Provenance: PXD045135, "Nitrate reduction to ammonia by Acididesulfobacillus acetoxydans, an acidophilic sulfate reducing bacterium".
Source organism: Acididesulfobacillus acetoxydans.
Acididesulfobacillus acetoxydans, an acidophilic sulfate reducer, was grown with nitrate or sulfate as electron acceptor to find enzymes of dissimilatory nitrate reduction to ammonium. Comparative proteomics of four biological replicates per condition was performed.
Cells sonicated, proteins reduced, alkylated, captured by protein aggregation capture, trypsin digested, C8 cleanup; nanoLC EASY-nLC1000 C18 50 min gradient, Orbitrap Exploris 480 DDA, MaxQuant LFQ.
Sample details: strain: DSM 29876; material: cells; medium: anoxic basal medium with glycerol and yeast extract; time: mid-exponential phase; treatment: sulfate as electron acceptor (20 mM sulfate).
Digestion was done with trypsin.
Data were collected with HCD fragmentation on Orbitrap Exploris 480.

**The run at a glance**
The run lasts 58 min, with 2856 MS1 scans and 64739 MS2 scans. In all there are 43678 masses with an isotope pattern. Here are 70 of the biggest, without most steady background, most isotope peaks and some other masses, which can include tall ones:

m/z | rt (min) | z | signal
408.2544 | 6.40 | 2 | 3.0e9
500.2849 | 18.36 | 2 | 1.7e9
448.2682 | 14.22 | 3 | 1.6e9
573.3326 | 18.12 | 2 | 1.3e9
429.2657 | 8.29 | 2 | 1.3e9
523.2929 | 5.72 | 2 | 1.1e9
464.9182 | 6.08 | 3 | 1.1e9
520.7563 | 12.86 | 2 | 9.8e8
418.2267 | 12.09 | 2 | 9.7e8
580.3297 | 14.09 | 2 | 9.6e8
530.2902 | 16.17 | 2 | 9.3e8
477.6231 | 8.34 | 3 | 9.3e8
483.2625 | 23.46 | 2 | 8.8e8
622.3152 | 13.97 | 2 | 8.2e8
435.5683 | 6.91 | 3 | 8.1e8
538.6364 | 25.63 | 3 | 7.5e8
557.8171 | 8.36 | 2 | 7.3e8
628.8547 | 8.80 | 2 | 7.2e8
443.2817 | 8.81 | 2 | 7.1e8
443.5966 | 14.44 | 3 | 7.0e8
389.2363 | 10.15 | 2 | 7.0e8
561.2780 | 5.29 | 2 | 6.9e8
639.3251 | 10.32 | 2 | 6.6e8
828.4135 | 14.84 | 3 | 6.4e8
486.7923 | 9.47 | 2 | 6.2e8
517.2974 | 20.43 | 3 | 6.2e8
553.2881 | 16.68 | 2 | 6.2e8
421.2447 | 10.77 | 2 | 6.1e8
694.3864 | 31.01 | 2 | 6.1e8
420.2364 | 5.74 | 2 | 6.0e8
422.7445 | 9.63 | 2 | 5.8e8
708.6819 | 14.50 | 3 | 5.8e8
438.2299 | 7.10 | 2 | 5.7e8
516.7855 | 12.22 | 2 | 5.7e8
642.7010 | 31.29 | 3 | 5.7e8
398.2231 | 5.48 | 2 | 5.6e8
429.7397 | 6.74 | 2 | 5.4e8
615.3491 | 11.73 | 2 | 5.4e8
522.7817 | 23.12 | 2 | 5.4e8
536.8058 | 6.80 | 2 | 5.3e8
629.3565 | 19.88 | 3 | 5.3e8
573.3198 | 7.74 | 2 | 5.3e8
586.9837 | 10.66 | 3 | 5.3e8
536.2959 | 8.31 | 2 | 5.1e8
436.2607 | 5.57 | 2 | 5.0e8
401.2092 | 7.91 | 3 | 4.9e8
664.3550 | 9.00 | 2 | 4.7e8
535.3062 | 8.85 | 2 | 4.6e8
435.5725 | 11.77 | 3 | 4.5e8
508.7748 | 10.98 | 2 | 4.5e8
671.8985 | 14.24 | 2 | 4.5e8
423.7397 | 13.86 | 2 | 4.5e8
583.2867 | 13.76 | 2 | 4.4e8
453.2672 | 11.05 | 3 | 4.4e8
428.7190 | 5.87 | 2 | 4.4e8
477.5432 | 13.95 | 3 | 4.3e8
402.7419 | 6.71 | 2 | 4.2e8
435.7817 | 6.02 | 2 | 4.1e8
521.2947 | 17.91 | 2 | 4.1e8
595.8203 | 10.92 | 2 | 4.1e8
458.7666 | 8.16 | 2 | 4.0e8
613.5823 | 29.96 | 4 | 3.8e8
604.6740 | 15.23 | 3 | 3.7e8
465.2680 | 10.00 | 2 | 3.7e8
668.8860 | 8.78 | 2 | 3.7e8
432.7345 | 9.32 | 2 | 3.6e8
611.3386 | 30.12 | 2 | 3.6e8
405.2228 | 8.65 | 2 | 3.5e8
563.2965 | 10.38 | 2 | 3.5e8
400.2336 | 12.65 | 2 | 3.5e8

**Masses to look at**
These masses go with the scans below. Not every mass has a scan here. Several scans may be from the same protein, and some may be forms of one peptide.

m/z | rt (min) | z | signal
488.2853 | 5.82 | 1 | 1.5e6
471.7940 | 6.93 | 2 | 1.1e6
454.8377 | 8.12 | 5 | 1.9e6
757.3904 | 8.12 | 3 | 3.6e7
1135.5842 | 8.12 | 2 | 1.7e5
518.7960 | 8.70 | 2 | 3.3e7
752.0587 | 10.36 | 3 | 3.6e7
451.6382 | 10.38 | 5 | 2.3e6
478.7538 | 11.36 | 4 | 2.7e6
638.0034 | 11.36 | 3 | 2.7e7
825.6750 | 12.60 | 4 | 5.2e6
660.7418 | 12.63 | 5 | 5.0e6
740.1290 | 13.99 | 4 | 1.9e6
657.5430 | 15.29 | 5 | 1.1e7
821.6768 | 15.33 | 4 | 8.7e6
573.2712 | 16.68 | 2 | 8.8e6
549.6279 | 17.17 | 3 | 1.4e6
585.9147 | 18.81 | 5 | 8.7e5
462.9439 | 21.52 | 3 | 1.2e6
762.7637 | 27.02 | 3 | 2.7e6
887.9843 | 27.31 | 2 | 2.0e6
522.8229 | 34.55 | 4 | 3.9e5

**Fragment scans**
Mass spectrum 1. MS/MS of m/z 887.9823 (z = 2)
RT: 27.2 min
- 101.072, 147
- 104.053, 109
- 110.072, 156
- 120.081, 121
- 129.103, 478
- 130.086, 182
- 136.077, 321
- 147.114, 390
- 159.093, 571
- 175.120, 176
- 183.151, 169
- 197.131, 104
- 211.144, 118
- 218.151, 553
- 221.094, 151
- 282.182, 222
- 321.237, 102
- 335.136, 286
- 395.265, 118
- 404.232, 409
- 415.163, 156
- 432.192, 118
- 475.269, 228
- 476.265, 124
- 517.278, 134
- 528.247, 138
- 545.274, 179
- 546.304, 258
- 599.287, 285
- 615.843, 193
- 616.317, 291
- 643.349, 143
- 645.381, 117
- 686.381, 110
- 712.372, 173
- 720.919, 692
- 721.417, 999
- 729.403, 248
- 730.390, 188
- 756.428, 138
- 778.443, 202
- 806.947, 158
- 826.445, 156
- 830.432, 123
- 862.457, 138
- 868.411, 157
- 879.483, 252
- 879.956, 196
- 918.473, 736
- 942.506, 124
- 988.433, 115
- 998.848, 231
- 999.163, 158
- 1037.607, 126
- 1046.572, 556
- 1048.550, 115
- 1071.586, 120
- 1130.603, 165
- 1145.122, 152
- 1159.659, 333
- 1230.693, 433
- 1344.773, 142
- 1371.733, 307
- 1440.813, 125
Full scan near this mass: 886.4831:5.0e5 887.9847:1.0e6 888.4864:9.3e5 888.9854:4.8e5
What each peak is:
mz,ion
147.114,y1+ +K
218.151,y2+ +A
404.232,y3+ +W
475.269,y4+ +A
546.304,y5+ +A
645.381,y6+ +V
918.473,y9+ +GSE
1046.572,y10+ +K
1159.659,y11+ +L
1230.693,y12+ +A
615.843,y12++
1440.813,y14+ +PL
720.919,y14++
221.094,b2+ +YG
335.136,b3+ +N
432.192,b4+ +P
545.274,b5+ +L
616.317,b6+ +A
729.403,b7+ +L
1130.603,b11+
1371.733,b14+ +VAA
686.381,b14++
129.103,y1-H2O+
130.086,y1-NH3+
415.163,b4-NH3+
528.247,b5-NH3+
599.287,b6-NH3+
712.372,b7-NH3+
517.278,a5+
879.483,prec-NH3++
183.151,int PL-CO
211.144,int PL
282.182,int PLA
395.265,int PLAL
136.077,Y immonium
159.093,W immonium
721.417,y14++ iso1
Candidates:
  YGNPLALKGSEVAAWAK [confident, 99%]

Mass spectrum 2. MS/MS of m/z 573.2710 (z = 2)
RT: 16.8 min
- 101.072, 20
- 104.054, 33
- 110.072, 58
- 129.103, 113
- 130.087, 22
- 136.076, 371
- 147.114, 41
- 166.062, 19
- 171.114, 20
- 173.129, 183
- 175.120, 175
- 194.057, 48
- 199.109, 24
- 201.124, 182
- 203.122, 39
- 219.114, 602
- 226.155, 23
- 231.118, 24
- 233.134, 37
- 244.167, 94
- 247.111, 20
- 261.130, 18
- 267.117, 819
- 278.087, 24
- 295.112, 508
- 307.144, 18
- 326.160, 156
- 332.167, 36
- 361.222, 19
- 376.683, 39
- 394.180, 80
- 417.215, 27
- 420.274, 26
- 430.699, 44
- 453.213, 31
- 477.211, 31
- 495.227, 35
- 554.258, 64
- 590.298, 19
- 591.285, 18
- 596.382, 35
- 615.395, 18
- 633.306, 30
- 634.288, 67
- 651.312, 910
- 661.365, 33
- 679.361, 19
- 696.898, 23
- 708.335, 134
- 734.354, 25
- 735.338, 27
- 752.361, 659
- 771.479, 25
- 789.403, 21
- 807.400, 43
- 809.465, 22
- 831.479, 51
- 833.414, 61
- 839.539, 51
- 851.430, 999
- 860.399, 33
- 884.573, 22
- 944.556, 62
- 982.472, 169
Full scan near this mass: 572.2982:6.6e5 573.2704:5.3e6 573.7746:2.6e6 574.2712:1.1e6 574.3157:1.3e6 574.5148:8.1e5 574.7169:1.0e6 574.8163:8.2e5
What each peak is:
mz,ion
175.120,y1+ +R
453.213,y3+ +YD
554.258,y4+ +T
651.312,y5+ +P
326.160,y5++
752.361,y6+ +T
376.683,y6++
851.430,y7+ +V
982.472,y8+ +M
295.112,b2+ +YM
394.180,b3+ +V
495.227,b4+ +T
633.306,y5-H2O+
634.288,y5-NH3+
734.354,y6-H2O+
735.338,y6-NH3+
833.414,y7-H2O+
417.215,y7-H2O++
267.117,a2+
171.114,int TP-CO
173.129,int VT-CO
199.109,int TP
201.124,int VT
203.122,int MV-CO
231.118,int MV
332.167,int MVT
104.054,M immonium
136.076,Y immonium
Candidates:
  YMVTPTYDR [confident, 99%]

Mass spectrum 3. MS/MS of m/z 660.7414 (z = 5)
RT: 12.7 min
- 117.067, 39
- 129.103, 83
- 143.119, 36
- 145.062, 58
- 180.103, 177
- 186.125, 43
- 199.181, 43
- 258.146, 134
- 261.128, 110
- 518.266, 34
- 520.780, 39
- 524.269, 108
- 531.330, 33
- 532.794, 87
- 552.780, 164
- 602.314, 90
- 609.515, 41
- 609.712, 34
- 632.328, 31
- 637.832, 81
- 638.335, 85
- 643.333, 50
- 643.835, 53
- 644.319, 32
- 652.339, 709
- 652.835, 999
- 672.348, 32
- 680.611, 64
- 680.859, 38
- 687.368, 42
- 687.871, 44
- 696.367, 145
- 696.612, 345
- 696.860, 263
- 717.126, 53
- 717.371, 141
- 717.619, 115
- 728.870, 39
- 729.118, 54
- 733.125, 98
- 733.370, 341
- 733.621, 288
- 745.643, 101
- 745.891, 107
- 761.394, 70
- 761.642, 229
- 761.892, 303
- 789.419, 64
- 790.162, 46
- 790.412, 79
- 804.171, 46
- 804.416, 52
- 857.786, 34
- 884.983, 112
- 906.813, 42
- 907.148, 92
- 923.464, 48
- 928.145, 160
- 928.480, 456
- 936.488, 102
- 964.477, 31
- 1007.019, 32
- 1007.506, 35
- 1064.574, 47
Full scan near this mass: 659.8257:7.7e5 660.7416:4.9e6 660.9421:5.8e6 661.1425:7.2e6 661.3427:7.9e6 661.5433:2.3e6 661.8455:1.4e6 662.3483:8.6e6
What each peak is:
mz,ion
524.269,y9++
552.780,y10++ +G
602.314,y11++ +V
637.832,y12++ +A
687.368,y13++ +V
1007.019,y19++
928.145,y26+++
643.333,y30^5
145.062,b2+ +SG
258.146,b3+ +I
518.266,b5+ +IM(+15.99)
520.780,y10-CH4SO++
117.067,a2+
638.335,y12++ iso1
687.871,y13++ iso1
928.480,y26+++ iso1
Candidates:
  SGIIM(+15.99)PDTAKEKPQEGEVVAVGPGKM(+15.99)EKGER [fairly confident, 90%]
Probable co-eluting peptide: QEKFEEAAITR [z=2] - y5+ 531.330, y7+ 789.419, y8+ 936.488, y9+ 1064.574

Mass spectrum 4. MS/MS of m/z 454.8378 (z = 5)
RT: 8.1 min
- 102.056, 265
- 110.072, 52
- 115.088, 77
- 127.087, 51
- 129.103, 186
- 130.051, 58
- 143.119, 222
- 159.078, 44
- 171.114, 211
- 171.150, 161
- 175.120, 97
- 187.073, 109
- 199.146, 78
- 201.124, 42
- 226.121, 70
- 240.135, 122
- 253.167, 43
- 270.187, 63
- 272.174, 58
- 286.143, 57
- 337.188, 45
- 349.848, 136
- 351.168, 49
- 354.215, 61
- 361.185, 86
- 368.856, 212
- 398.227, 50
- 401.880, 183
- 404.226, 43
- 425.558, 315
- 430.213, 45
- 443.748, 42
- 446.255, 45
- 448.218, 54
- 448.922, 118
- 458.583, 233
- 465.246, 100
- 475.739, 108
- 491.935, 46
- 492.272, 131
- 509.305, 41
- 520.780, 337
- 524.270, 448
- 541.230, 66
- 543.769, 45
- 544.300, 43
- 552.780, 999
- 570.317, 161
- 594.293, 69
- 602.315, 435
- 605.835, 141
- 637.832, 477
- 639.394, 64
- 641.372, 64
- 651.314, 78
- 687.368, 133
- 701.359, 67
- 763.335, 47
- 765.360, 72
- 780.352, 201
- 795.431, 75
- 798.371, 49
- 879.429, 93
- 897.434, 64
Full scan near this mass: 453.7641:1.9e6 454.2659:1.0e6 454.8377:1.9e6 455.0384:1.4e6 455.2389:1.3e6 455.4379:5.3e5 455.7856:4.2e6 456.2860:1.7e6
Against scan 3, the neutral mass is about 1029.52 Da lighter. The peaks in common include scan 3's y9++, y10++, y11++, y12++ and y13++.
What each peak is:
mz,ion
175.120,y1+ +R
361.185,y3+ +GE
765.360,y6+ +M(+15.99)EK
475.739,y8++ +GK
524.270,y9++ +P
349.848,y9+++
552.780,y10++ +G
368.856,y10+++
602.315,y11++ +V
401.880,y11+++
637.832,y12++ +A
425.558,y12+++
687.368,y13++ +V
458.583,y13+++
798.371,b7+
897.434,b8+ +V
701.359,y6-CH4SO+
492.272,y9-CH4SO++
520.780,y10-CH4SO++
543.769,y10-H2O++
570.317,y11-CH4SO++
605.835,y12-CH4SO++
240.135,b2-H2O+
337.188,b3-H2O+
465.246,b4-H2O+
594.293,b5-H2O+
651.314,b6-H2O+
780.352,b7-H2O+
879.429,b8-H2O+
102.056,a1+
143.119,int VA-CO
159.078,int EG-CO
171.114,int VA
171.150,int VV-CO
187.073,int EG
199.146,int VV
226.121,int PQ
286.143,int GEV
354.215,int KPQ
430.213,int PGKM(+15.99)
541.230,int PQEGE
Candidates:
  EKPQEGEVVAVGPGKM(+15.99)EKGER [confident, 99%]

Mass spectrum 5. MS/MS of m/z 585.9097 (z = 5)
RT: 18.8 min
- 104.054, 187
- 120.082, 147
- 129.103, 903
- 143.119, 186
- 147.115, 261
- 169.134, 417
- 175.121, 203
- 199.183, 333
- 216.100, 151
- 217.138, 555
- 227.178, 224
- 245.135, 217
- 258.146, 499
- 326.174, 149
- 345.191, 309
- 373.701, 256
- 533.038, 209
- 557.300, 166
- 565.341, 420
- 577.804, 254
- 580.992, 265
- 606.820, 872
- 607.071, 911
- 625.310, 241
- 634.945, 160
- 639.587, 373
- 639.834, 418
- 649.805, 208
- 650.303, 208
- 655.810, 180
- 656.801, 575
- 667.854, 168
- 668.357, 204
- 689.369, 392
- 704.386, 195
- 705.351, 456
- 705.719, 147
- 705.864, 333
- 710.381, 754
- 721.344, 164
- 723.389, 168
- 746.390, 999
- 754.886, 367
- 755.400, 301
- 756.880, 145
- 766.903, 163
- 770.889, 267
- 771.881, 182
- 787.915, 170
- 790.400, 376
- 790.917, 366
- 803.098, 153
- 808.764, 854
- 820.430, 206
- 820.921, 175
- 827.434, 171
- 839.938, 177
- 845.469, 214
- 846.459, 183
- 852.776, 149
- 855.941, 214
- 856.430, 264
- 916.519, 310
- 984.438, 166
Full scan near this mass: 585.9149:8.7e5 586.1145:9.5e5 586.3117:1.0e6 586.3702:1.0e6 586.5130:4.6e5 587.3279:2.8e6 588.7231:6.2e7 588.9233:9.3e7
What each peak is:
mz,ion
147.115,y1+ +K
689.369,y6+
345.191,y6++
746.390,y7+ +G
373.701,y7++
845.469,y8+ +V
704.386,y20+++
808.764,y23+++ +PDT
258.146,b3+ +SGI
129.103,y1-H2O+
104.054,M immonium
Candidates:
  SGIIMPDTAKEKPQEGEVVAVGPGKMEK [fairly confident, 90%]

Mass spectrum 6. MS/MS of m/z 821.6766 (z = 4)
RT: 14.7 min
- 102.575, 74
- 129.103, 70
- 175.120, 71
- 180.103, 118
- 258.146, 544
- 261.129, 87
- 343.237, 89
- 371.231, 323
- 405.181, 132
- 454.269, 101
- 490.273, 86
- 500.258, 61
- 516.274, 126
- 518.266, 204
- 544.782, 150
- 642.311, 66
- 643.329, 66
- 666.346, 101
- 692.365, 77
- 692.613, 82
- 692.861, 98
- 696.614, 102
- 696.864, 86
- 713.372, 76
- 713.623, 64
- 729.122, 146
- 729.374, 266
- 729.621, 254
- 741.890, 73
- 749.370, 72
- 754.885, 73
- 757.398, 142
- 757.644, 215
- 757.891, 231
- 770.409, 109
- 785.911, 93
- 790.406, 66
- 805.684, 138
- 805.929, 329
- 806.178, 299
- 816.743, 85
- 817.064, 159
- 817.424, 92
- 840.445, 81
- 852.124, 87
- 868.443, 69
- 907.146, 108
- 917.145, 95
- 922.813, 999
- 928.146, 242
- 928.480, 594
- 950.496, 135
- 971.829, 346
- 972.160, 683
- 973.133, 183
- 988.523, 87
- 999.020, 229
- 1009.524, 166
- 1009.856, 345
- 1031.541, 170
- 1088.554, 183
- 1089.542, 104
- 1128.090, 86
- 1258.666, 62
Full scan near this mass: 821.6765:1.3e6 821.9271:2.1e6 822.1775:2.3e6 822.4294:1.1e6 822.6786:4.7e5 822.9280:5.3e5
Relative to scan 3, the neutral mass is about 15.99 Da lighter. Recurring here: that scan's b3+ and b5+. Moved by the same mass, divided by the ion's charge: scan 3's y9++ to 516.274, y10++ to 544.782, y19++ to 999.020, y26+++ to 922.813.
What each peak is:
mz,ion
175.120,y1+ +R
749.370,y6+
1031.541,y9+ +PGK
516.274,y9++
1088.554,y10+ +G
544.782,y10++
1258.666,y12+ +AV
950.496,y18++
999.020,y19++ +P
666.346,y19+++
852.124,y24+++
922.813,y26+++ +PD
971.829,y27+++ +M(+15.99)
1009.524,y28+++ +I
757.398,y28++++
258.146,b3+ +SGI
371.231,b4+ +I
518.266,b5+ +M(+15.99)
692.861,b13++
454.269,b5-CH4SO+
500.258,b5-H2O+
343.237,a4+
490.273,a5+
817.424,prec-NH3++++
642.311,int PDTAKE
757.644,y28++++ iso1
757.891,y28++++ iso2
972.160,y27+++ iso1
1009.856,y28+++ iso1
Candidates:
  SGIIM(+15.99)PDTAKEKPQEGEVVAVGPGKMEKGER [fairly confident, 90%]

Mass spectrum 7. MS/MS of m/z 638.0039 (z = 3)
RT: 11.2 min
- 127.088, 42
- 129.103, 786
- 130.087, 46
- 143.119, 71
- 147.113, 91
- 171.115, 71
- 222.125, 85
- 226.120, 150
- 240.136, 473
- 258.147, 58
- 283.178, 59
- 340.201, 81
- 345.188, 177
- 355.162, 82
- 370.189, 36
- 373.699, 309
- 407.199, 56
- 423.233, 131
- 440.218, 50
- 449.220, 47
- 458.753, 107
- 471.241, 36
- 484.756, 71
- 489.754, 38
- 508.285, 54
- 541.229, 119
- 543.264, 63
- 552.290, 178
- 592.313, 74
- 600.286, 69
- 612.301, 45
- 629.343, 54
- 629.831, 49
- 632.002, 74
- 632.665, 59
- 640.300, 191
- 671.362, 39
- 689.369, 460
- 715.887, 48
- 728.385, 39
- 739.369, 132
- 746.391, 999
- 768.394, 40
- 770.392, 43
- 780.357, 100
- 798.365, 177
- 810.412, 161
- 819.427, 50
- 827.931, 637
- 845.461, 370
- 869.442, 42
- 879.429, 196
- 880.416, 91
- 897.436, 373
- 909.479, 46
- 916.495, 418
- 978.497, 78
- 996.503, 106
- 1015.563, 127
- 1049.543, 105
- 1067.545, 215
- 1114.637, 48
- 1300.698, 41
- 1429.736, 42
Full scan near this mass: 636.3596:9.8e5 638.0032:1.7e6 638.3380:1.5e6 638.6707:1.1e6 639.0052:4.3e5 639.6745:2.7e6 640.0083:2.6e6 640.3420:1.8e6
Against scan 5, this peptide measures about 1013.52 Da lighter. Shared peaks include scan 5's y1+, y6+, y6++, y7+, y7++ and y8+.
What each peak is:
mz,ion
147.113,y1+ +K
407.199,y3+ +ME
592.313,y5+ +GK
689.369,y6+ +P
345.188,y6++
746.391,y7+ +G
373.699,y7++
845.461,y8+ +V
423.233,y8++
916.495,y9+ +A
458.753,y9++
1015.563,y10+ +V
508.285,y10++
1114.637,y11+ +V
1300.698,y13+ +GE
1429.736,y14+ +E
827.931,y16++ +PQ
552.290,y16+++
258.147,b2+ +EK
612.301,b5+ +PQE
798.365,b7+ +GE
897.436,b8+ +V
449.220,b8++
996.503,b9+ +V
1067.545,b10+ +A
129.103,y1-H2O+
130.087,y1-NH3+
671.362,y6-H2O+
728.385,y7-H2O+
770.392,y15-H2O++
819.427,y16-NH3++
240.136,b2-H2O+
780.357,b7-H2O+
879.429,b8-H2O+
880.416,b8-NH3+
440.218,b8-H2O++
978.497,b9-H2O+
489.754,b9-H2O++
1049.543,b10-H2O+
810.412,b16-NH3++
869.442,a8+
632.002,prec-H2O+++
143.119,int VA-CO
171.115,int VA
226.120,int PQ
283.178,int PGK
340.201,int GPGK
355.162,int PQE
541.229,int PQEGE
543.264,int PGKME
640.300,int PQEGEV
Candidates:
  EKPQEGEVVAVGPGKMEK [confident, 99%]

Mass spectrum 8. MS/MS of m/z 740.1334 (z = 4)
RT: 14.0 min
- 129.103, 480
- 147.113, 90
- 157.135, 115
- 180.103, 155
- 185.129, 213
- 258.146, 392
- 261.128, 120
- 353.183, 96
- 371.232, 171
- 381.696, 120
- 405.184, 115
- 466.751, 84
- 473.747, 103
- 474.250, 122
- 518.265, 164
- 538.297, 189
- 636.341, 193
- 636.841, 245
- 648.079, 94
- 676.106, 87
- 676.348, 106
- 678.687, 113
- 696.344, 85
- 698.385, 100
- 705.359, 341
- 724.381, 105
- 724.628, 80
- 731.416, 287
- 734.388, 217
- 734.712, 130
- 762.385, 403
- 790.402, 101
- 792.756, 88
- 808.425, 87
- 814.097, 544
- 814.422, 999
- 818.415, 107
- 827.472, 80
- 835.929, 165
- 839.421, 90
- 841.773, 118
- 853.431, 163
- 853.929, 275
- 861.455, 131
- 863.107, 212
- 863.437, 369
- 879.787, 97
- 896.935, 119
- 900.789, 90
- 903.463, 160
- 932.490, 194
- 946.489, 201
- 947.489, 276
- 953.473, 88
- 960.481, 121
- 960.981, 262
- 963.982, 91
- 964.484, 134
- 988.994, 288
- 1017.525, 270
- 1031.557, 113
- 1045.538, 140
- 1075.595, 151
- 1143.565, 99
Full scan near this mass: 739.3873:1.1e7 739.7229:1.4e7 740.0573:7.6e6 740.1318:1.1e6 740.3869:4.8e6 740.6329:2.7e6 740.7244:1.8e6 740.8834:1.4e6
Against scan 6, the neutral mass is about 326.17 Da lighter. Shared peaks include that scan's b3+, b4+ and b5+. Shifted by that mass, divided by the ion's charge: that scan's y9+ to 705.359 (y6+ here), y9++ to 353.183 (y6++ here), y10+ to 762.385 (y7+ here), y10++ to 381.696 (y7++ here), y12+ to 932.490 (y9+ here).
What each peak is:
mz,ion
147.113,y1+ +K
705.359,y6+
353.183,y6++
762.385,y7+ +G
381.696,y7++
861.455,y8+ +V
932.490,y9+ +A
466.751,y9++
1031.557,y10+ +V
835.929,y16++
964.484,y18++ +EK
814.097,y23+++
863.107,y24+++ +M(+15.99)
900.789,y25+++ +I
258.146,b3+ +SGI
371.232,b4+ +I
518.265,b5+ +M(+15.99)
963.982,b18++
129.103,y1-H2O+
405.184,y3-H2O+
698.385,y7-CH4SO+
863.437,y24+++ iso1
Candidates:
  SGIIM(+15.99)PDTAKEKPQEGEVVAVGPGKM(+15.99)EK [fairly confident, 90%]

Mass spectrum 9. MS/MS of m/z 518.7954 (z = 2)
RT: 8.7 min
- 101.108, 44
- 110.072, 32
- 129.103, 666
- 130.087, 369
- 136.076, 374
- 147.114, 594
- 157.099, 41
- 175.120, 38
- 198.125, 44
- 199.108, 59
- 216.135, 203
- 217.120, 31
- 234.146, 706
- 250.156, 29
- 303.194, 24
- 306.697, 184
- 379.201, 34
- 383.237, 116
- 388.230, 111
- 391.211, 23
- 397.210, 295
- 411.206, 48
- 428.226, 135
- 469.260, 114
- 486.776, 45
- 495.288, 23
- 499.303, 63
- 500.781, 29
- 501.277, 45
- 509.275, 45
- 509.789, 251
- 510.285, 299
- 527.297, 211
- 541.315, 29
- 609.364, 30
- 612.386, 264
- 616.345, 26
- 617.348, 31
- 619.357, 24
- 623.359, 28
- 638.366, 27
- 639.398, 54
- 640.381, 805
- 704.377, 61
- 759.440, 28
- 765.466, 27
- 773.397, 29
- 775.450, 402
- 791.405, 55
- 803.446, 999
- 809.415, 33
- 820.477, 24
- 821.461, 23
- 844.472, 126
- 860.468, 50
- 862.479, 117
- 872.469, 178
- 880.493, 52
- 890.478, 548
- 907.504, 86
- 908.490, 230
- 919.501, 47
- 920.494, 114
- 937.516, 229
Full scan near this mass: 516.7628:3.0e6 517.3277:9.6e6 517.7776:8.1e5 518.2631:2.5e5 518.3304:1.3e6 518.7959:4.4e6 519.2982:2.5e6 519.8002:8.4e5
What each peak is:
mz,ion
147.114,y1+ +K
234.146,y2+ +S
397.210,y3+ +Y
609.364,y5+ +VI
765.466,y6+ +R
383.237,y6++
880.493,y7+ +D
937.516,y8+ +G
469.260,y8++
157.099,b2+ +VG
428.226,b4+ +DR
527.297,b5+ +V
640.381,b6+ +I
803.446,b7+ +Y
890.478,b8+ +S
130.087,y1-NH3+
216.135,y2-H2O+
217.120,y2-NH3+
379.201,y3-H2O+
862.479,y7-H2O+
919.501,y8-H2O+
920.494,y8-NH3+
623.359,b6-NH3+
872.469,b8-H2O+
129.103,a2+
499.303,a5+
612.386,a6+
775.450,a7+
509.789,prec-H2O++
101.108,K immonium
136.076,Y immonium
Candidates:
  VGDRVIYSK [confident, 99%]

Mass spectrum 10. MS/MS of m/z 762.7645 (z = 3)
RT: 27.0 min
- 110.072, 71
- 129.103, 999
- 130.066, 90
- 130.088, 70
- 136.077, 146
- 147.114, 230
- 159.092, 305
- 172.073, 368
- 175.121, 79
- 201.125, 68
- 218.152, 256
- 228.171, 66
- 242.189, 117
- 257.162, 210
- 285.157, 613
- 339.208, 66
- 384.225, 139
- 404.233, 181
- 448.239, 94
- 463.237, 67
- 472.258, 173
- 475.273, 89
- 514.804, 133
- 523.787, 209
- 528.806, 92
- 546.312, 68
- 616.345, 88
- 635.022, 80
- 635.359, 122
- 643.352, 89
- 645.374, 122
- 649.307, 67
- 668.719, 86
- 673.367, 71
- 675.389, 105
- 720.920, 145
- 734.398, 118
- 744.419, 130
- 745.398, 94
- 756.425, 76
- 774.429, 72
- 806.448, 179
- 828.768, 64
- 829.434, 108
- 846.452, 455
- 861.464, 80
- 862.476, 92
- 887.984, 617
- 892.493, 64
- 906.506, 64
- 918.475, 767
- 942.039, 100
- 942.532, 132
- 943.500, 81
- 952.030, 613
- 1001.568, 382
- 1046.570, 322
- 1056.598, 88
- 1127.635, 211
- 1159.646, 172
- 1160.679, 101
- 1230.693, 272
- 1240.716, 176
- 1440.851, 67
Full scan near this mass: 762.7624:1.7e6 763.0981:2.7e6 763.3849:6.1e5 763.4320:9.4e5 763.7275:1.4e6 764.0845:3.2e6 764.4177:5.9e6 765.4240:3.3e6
Relative to scan 1, this peptide measures about 511.32 Da heavier. Shared peaks include that scan's y4+, y5+, y6+, y9+, y10+, y11+, y12+ and y14++. Moved by the same mass: scan 1's b3+ to 846.452 (b8+ here), b4+ to 943.500 (b9+ here), b5+ to 1056.598 (b10+ here), b6+ to 1127.635 (b11+ here), b7+ to 1240.716 (b12+ here).
What each peak is:
mz,ion
147.114,y1+ +K
218.152,y2+ +A
404.233,y3+ +W
475.273,y4+ +A
546.312,y5+ +A
645.374,y6+ +V
774.429,y7+ +E
861.464,y8+ +S
918.475,y9+ +G
1046.570,y10+ +K
523.787,y10++
1159.646,y11+ +L
1230.693,y12+ +A
1440.851,y14+ +PL
720.920,y14++
806.448,y16++ +GN
887.984,y17++ +Y
952.030,y18++ +K
1001.568,y19++ +V
172.073,b2+ +GN
285.157,b3+ +I
384.225,b4+ +V
675.389,b6+ +KY
846.452,b8+ +GN
943.500,b9+ +P
472.258,b9++
1056.598,b10+ +L
528.806,b10++
1127.635,b11+ +A
1240.716,b12+ +L
906.506,b18++
942.039,b19++ +A
129.103,y1-H2O+
130.088,y1-NH3+
201.125,y2-NH3+
829.434,b8-NH3+
862.476,b17-NH3++
257.162,a3+
228.171,int VK
242.189,int LK
136.077,Y immonium
159.092,W immonium
942.532,b19++ iso1
Candidates:
  GNIVKYGNPLALKGSEVAAWAK [confident, 99%]

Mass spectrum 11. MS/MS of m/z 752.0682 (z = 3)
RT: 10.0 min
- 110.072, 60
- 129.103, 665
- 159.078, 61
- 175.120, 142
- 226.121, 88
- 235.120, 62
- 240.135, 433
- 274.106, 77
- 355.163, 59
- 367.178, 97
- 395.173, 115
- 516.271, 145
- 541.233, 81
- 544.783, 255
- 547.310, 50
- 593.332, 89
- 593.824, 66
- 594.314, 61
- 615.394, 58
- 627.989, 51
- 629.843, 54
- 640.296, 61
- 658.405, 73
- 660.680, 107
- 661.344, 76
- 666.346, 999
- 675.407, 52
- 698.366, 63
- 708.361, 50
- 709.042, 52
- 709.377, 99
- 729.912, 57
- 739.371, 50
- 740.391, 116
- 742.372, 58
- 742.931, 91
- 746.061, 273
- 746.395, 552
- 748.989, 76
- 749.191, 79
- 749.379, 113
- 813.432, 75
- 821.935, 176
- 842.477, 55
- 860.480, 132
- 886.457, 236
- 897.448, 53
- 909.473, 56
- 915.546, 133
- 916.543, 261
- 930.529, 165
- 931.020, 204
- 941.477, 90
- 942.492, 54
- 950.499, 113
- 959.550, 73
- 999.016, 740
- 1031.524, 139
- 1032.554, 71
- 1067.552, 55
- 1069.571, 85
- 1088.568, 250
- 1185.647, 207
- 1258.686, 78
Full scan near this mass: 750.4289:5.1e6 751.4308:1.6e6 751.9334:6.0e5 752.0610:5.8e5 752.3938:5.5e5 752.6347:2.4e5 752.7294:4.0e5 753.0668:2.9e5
Compared with scan 4, this peptide measures about 15.97 Da lighter. The peaks in common include scan 4's b8+ and y1+. Shifted by that mass, divided by the ion's charge: that scan's y6+ to 749.379, y10++ to 544.783, y12++ to 629.843.
What each peak is:
mz,ion
175.120,y1+ +R
749.379,y6+
1031.524,y9+ +PGK
516.271,y9++
1088.568,y10+ +G
544.783,y10++
594.314,y11++ +V
1258.686,y12+ +A
629.843,y12++
821.935,y16++
886.457,y17++ +E
950.499,y18++ +Q
999.016,y19++ +P
666.346,y19+++
709.042,y20+++ +K
897.448,b8+
1067.552,b10+ +VA
813.432,y16-NH3++
941.477,y18-H2O++
240.135,b2-H2O+
746.061,prec-H2O+++
746.395,prec-NH3+++
355.163,int PQE
541.233,int PQEGE
640.296,int PQEGEV
709.377,y20+++ iso1
Candidates:
  EKPQEGEVVAVGPGKMEKGER [fairly confident, 90%]

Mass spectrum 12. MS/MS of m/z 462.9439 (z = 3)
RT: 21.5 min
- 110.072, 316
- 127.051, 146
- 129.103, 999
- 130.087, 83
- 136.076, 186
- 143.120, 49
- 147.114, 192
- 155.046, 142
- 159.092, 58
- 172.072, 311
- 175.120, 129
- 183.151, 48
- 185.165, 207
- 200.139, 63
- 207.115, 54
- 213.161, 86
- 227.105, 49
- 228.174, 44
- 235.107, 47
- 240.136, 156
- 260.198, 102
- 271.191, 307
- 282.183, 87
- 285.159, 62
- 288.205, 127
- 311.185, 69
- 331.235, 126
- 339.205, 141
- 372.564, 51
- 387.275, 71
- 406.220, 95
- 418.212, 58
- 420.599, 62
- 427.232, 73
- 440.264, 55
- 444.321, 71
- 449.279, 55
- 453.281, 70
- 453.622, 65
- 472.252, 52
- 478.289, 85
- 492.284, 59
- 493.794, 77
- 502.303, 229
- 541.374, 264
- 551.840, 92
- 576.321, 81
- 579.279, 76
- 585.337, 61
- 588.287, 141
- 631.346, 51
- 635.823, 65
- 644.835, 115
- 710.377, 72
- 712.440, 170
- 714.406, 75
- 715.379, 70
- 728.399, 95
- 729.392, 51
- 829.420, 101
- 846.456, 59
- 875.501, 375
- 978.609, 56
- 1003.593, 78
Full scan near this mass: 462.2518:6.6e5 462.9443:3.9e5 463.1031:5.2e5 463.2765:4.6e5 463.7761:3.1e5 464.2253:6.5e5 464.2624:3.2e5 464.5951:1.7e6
Relative to scan 10, the neutral mass is about 899.46 Da lighter. Shared peaks include that scan's b2+, b3+, b8+, b9++ and y1+. Moved by the same mass, divided by the ion's charge: scan 10's y12+ to 331.235 (y3+ here), y14++ to 271.191 (y5++ here), y18++ to 502.303 (y9++ here), y19++ to 551.840 (y10++ here).
What each peak is:
mz,ion
147.114,y1+ +K
260.198,y2+ +L
331.235,y3+ +A
444.321,y4+ +L
541.374,y5+ +P
271.191,y5++
712.440,y7+ +GN
875.501,y8+ +Y
1003.593,y9+ +K
502.303,y9++
551.840,y10++ +V
172.072,b2+ +GN
285.159,b3+ +I
846.456,b8+
472.252,b9++ +P
129.103,y1-H2O+
130.087,y1-NH3+
493.794,y9-NH3++
155.046,b2-NH3+
714.406,b7-H2O+
715.379,b7-NH3+
829.420,b8-NH3+
185.165,int IV-CO
213.161,int IV
228.174,int VK
282.183,int PLA
136.076,Y immonium
Candidates:
  GNIVKYGNPLALK [confident, 99%]

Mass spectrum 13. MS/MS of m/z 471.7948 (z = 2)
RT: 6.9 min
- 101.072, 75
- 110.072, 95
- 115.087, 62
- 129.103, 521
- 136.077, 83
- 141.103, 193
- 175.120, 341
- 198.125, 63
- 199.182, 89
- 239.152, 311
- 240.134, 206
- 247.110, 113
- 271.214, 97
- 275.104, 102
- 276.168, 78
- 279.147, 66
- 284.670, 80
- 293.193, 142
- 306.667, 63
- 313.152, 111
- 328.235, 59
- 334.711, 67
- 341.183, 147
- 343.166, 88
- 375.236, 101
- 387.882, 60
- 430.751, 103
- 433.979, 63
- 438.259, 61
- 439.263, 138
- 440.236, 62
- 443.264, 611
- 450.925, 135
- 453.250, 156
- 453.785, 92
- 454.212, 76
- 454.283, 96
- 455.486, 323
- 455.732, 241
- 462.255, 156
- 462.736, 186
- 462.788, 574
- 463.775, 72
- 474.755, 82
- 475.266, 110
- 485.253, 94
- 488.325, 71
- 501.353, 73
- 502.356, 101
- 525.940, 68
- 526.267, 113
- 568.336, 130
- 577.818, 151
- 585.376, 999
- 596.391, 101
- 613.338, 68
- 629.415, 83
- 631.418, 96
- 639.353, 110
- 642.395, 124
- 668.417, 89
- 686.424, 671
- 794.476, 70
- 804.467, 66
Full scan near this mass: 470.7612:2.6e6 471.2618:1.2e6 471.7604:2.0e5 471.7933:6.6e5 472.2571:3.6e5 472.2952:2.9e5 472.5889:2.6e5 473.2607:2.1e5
What each peak is:
mz,ion
175.120,y1+ +R
276.168,y2+ +T
375.236,y3+ +V
488.325,y4+ +L
585.376,y5+ +P
293.193,y5++
686.424,y6+ +T
668.417,y6-H2O+
334.711,y6-H2O++
239.152,b2-H2O+
240.134,b2-NH3+
341.183,b3-NH3+
101.072,a1+
462.788,prec-H2O++
Candidates:
  QKTPLVTR [confident, 99%]

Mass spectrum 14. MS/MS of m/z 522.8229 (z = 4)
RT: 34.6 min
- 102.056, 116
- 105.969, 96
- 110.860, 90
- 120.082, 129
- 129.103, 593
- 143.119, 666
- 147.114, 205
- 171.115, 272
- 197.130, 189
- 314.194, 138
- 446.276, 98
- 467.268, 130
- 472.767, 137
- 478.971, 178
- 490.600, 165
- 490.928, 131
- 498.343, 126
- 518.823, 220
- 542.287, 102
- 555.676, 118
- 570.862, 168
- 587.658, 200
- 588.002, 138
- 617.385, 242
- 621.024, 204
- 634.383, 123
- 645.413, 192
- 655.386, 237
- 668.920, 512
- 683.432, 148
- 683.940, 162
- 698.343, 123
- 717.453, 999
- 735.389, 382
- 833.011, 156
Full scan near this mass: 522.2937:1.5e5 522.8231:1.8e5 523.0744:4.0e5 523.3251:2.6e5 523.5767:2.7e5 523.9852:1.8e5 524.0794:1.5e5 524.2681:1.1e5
What each peak is:
mz,ion
147.114,y1+ +K
570.862,y10++
668.920,y12++ +PV
446.276,y12+++
717.453,y13++ +P
171.115,b2+ +AV
542.287,b5+ +ENK
655.386,b6+ +L
129.103,y1-H2O+
735.389,b7-NH3+
143.119,a2+
197.130,int PV
102.056,E immonium
Candidates:
  AVENKLPPVLDLIRGNIVK [fairly confident, 90%]

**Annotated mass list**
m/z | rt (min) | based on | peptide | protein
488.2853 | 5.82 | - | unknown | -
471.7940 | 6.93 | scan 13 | QKTPLVTR | 4Fe-4S ferredoxin iron-sulfur binding domain protein (A0A8S0XXX1)
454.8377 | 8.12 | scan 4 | EKPQEGEVVAVGPGKM(+15.99)EKGER | groES
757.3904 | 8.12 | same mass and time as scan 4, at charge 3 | EKPQEGEVVAVGPGKM(+15.99)EKGER | groES
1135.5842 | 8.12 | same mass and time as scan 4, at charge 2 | EKPQEGEVVAVGPGKM(+15.99)EKGER | groES
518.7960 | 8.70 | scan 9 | VGDRVIYSK | groES
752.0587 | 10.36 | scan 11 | EKPQEGEVVAVGPGKMEKGER | groES
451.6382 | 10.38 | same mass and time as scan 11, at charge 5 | EKPQEGEVVAVGPGKMEKGER | groES
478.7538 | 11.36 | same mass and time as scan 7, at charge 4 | EKPQEGEVVAVGPGKMEK | groES
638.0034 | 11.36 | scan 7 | EKPQEGEVVAVGPGKMEK | groES
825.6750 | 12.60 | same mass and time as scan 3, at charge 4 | SGIIM(+15.99)PDTAKEKPQEGEVVAVGPGKM(+15.99)EKGER | groES
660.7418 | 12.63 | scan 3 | SGIIM(+15.99)PDTAKEKPQEGEVVAVGPGKM(+15.99)EKGER | groES
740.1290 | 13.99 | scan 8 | SGIIM(+15.99)PDTAKEKPQEGEVVAVGPGKM(+15.99)EK | groES
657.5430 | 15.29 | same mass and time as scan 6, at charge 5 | SGIIM(+15.99)PDTAKEKPQEGEVVAVGPGKMEKGER | groES
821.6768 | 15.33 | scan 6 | SGIIM(+15.99)PDTAKEKPQEGEVVAVGPGKMEKGER | groES
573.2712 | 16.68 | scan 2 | YMVTPTYDR | 4Fe-4S ferredoxin iron-sulfur binding domain protein (A0A8S0XXX1)
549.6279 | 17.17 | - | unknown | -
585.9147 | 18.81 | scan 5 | SGIIMPDTAKEKPQEGEVVAVGPGKMEK | groES
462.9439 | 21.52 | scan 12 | GNIVKYGNPLALK | Cysteine-rich domain protein (A0A8S0XAX6)
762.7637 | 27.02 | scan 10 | GNIVKYGNPLALKGSEVAAWAK | Cysteine-rich domain protein (A0A8S0XAX6)
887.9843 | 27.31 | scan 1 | YGNPLALKGSEVAAWAK | Cysteine-rich domain protein (A0A8S0XAX6)
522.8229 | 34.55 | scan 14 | AVENKLPPVLDLIRGNIVK | Cysteine-rich domain protein (A0A8S0XAX6)

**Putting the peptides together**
- Scans 1, 10, 12 and 14: 4 peptides of Cysteine-rich domain protein (DEACI_1099, A0A8S0XAX6). These scans cover residues 2-37 of its 327 residues.
- Scans 2 and 13: 2 peptides of 4Fe-4S ferredoxin iron-sulfur binding domain protein (DEACI_2638, A0A8S0XXX1). These scans cover residues 9-16 and 83-91 of its 392 residues.
- Scans 3, 4, 5, 6, 7, 8, 9 and 11: 5 peptides of Co-chaperonin GroES (groES, A0A8S0XB40). These scans cover residues 23-53 and 60-68 of its 94 residues.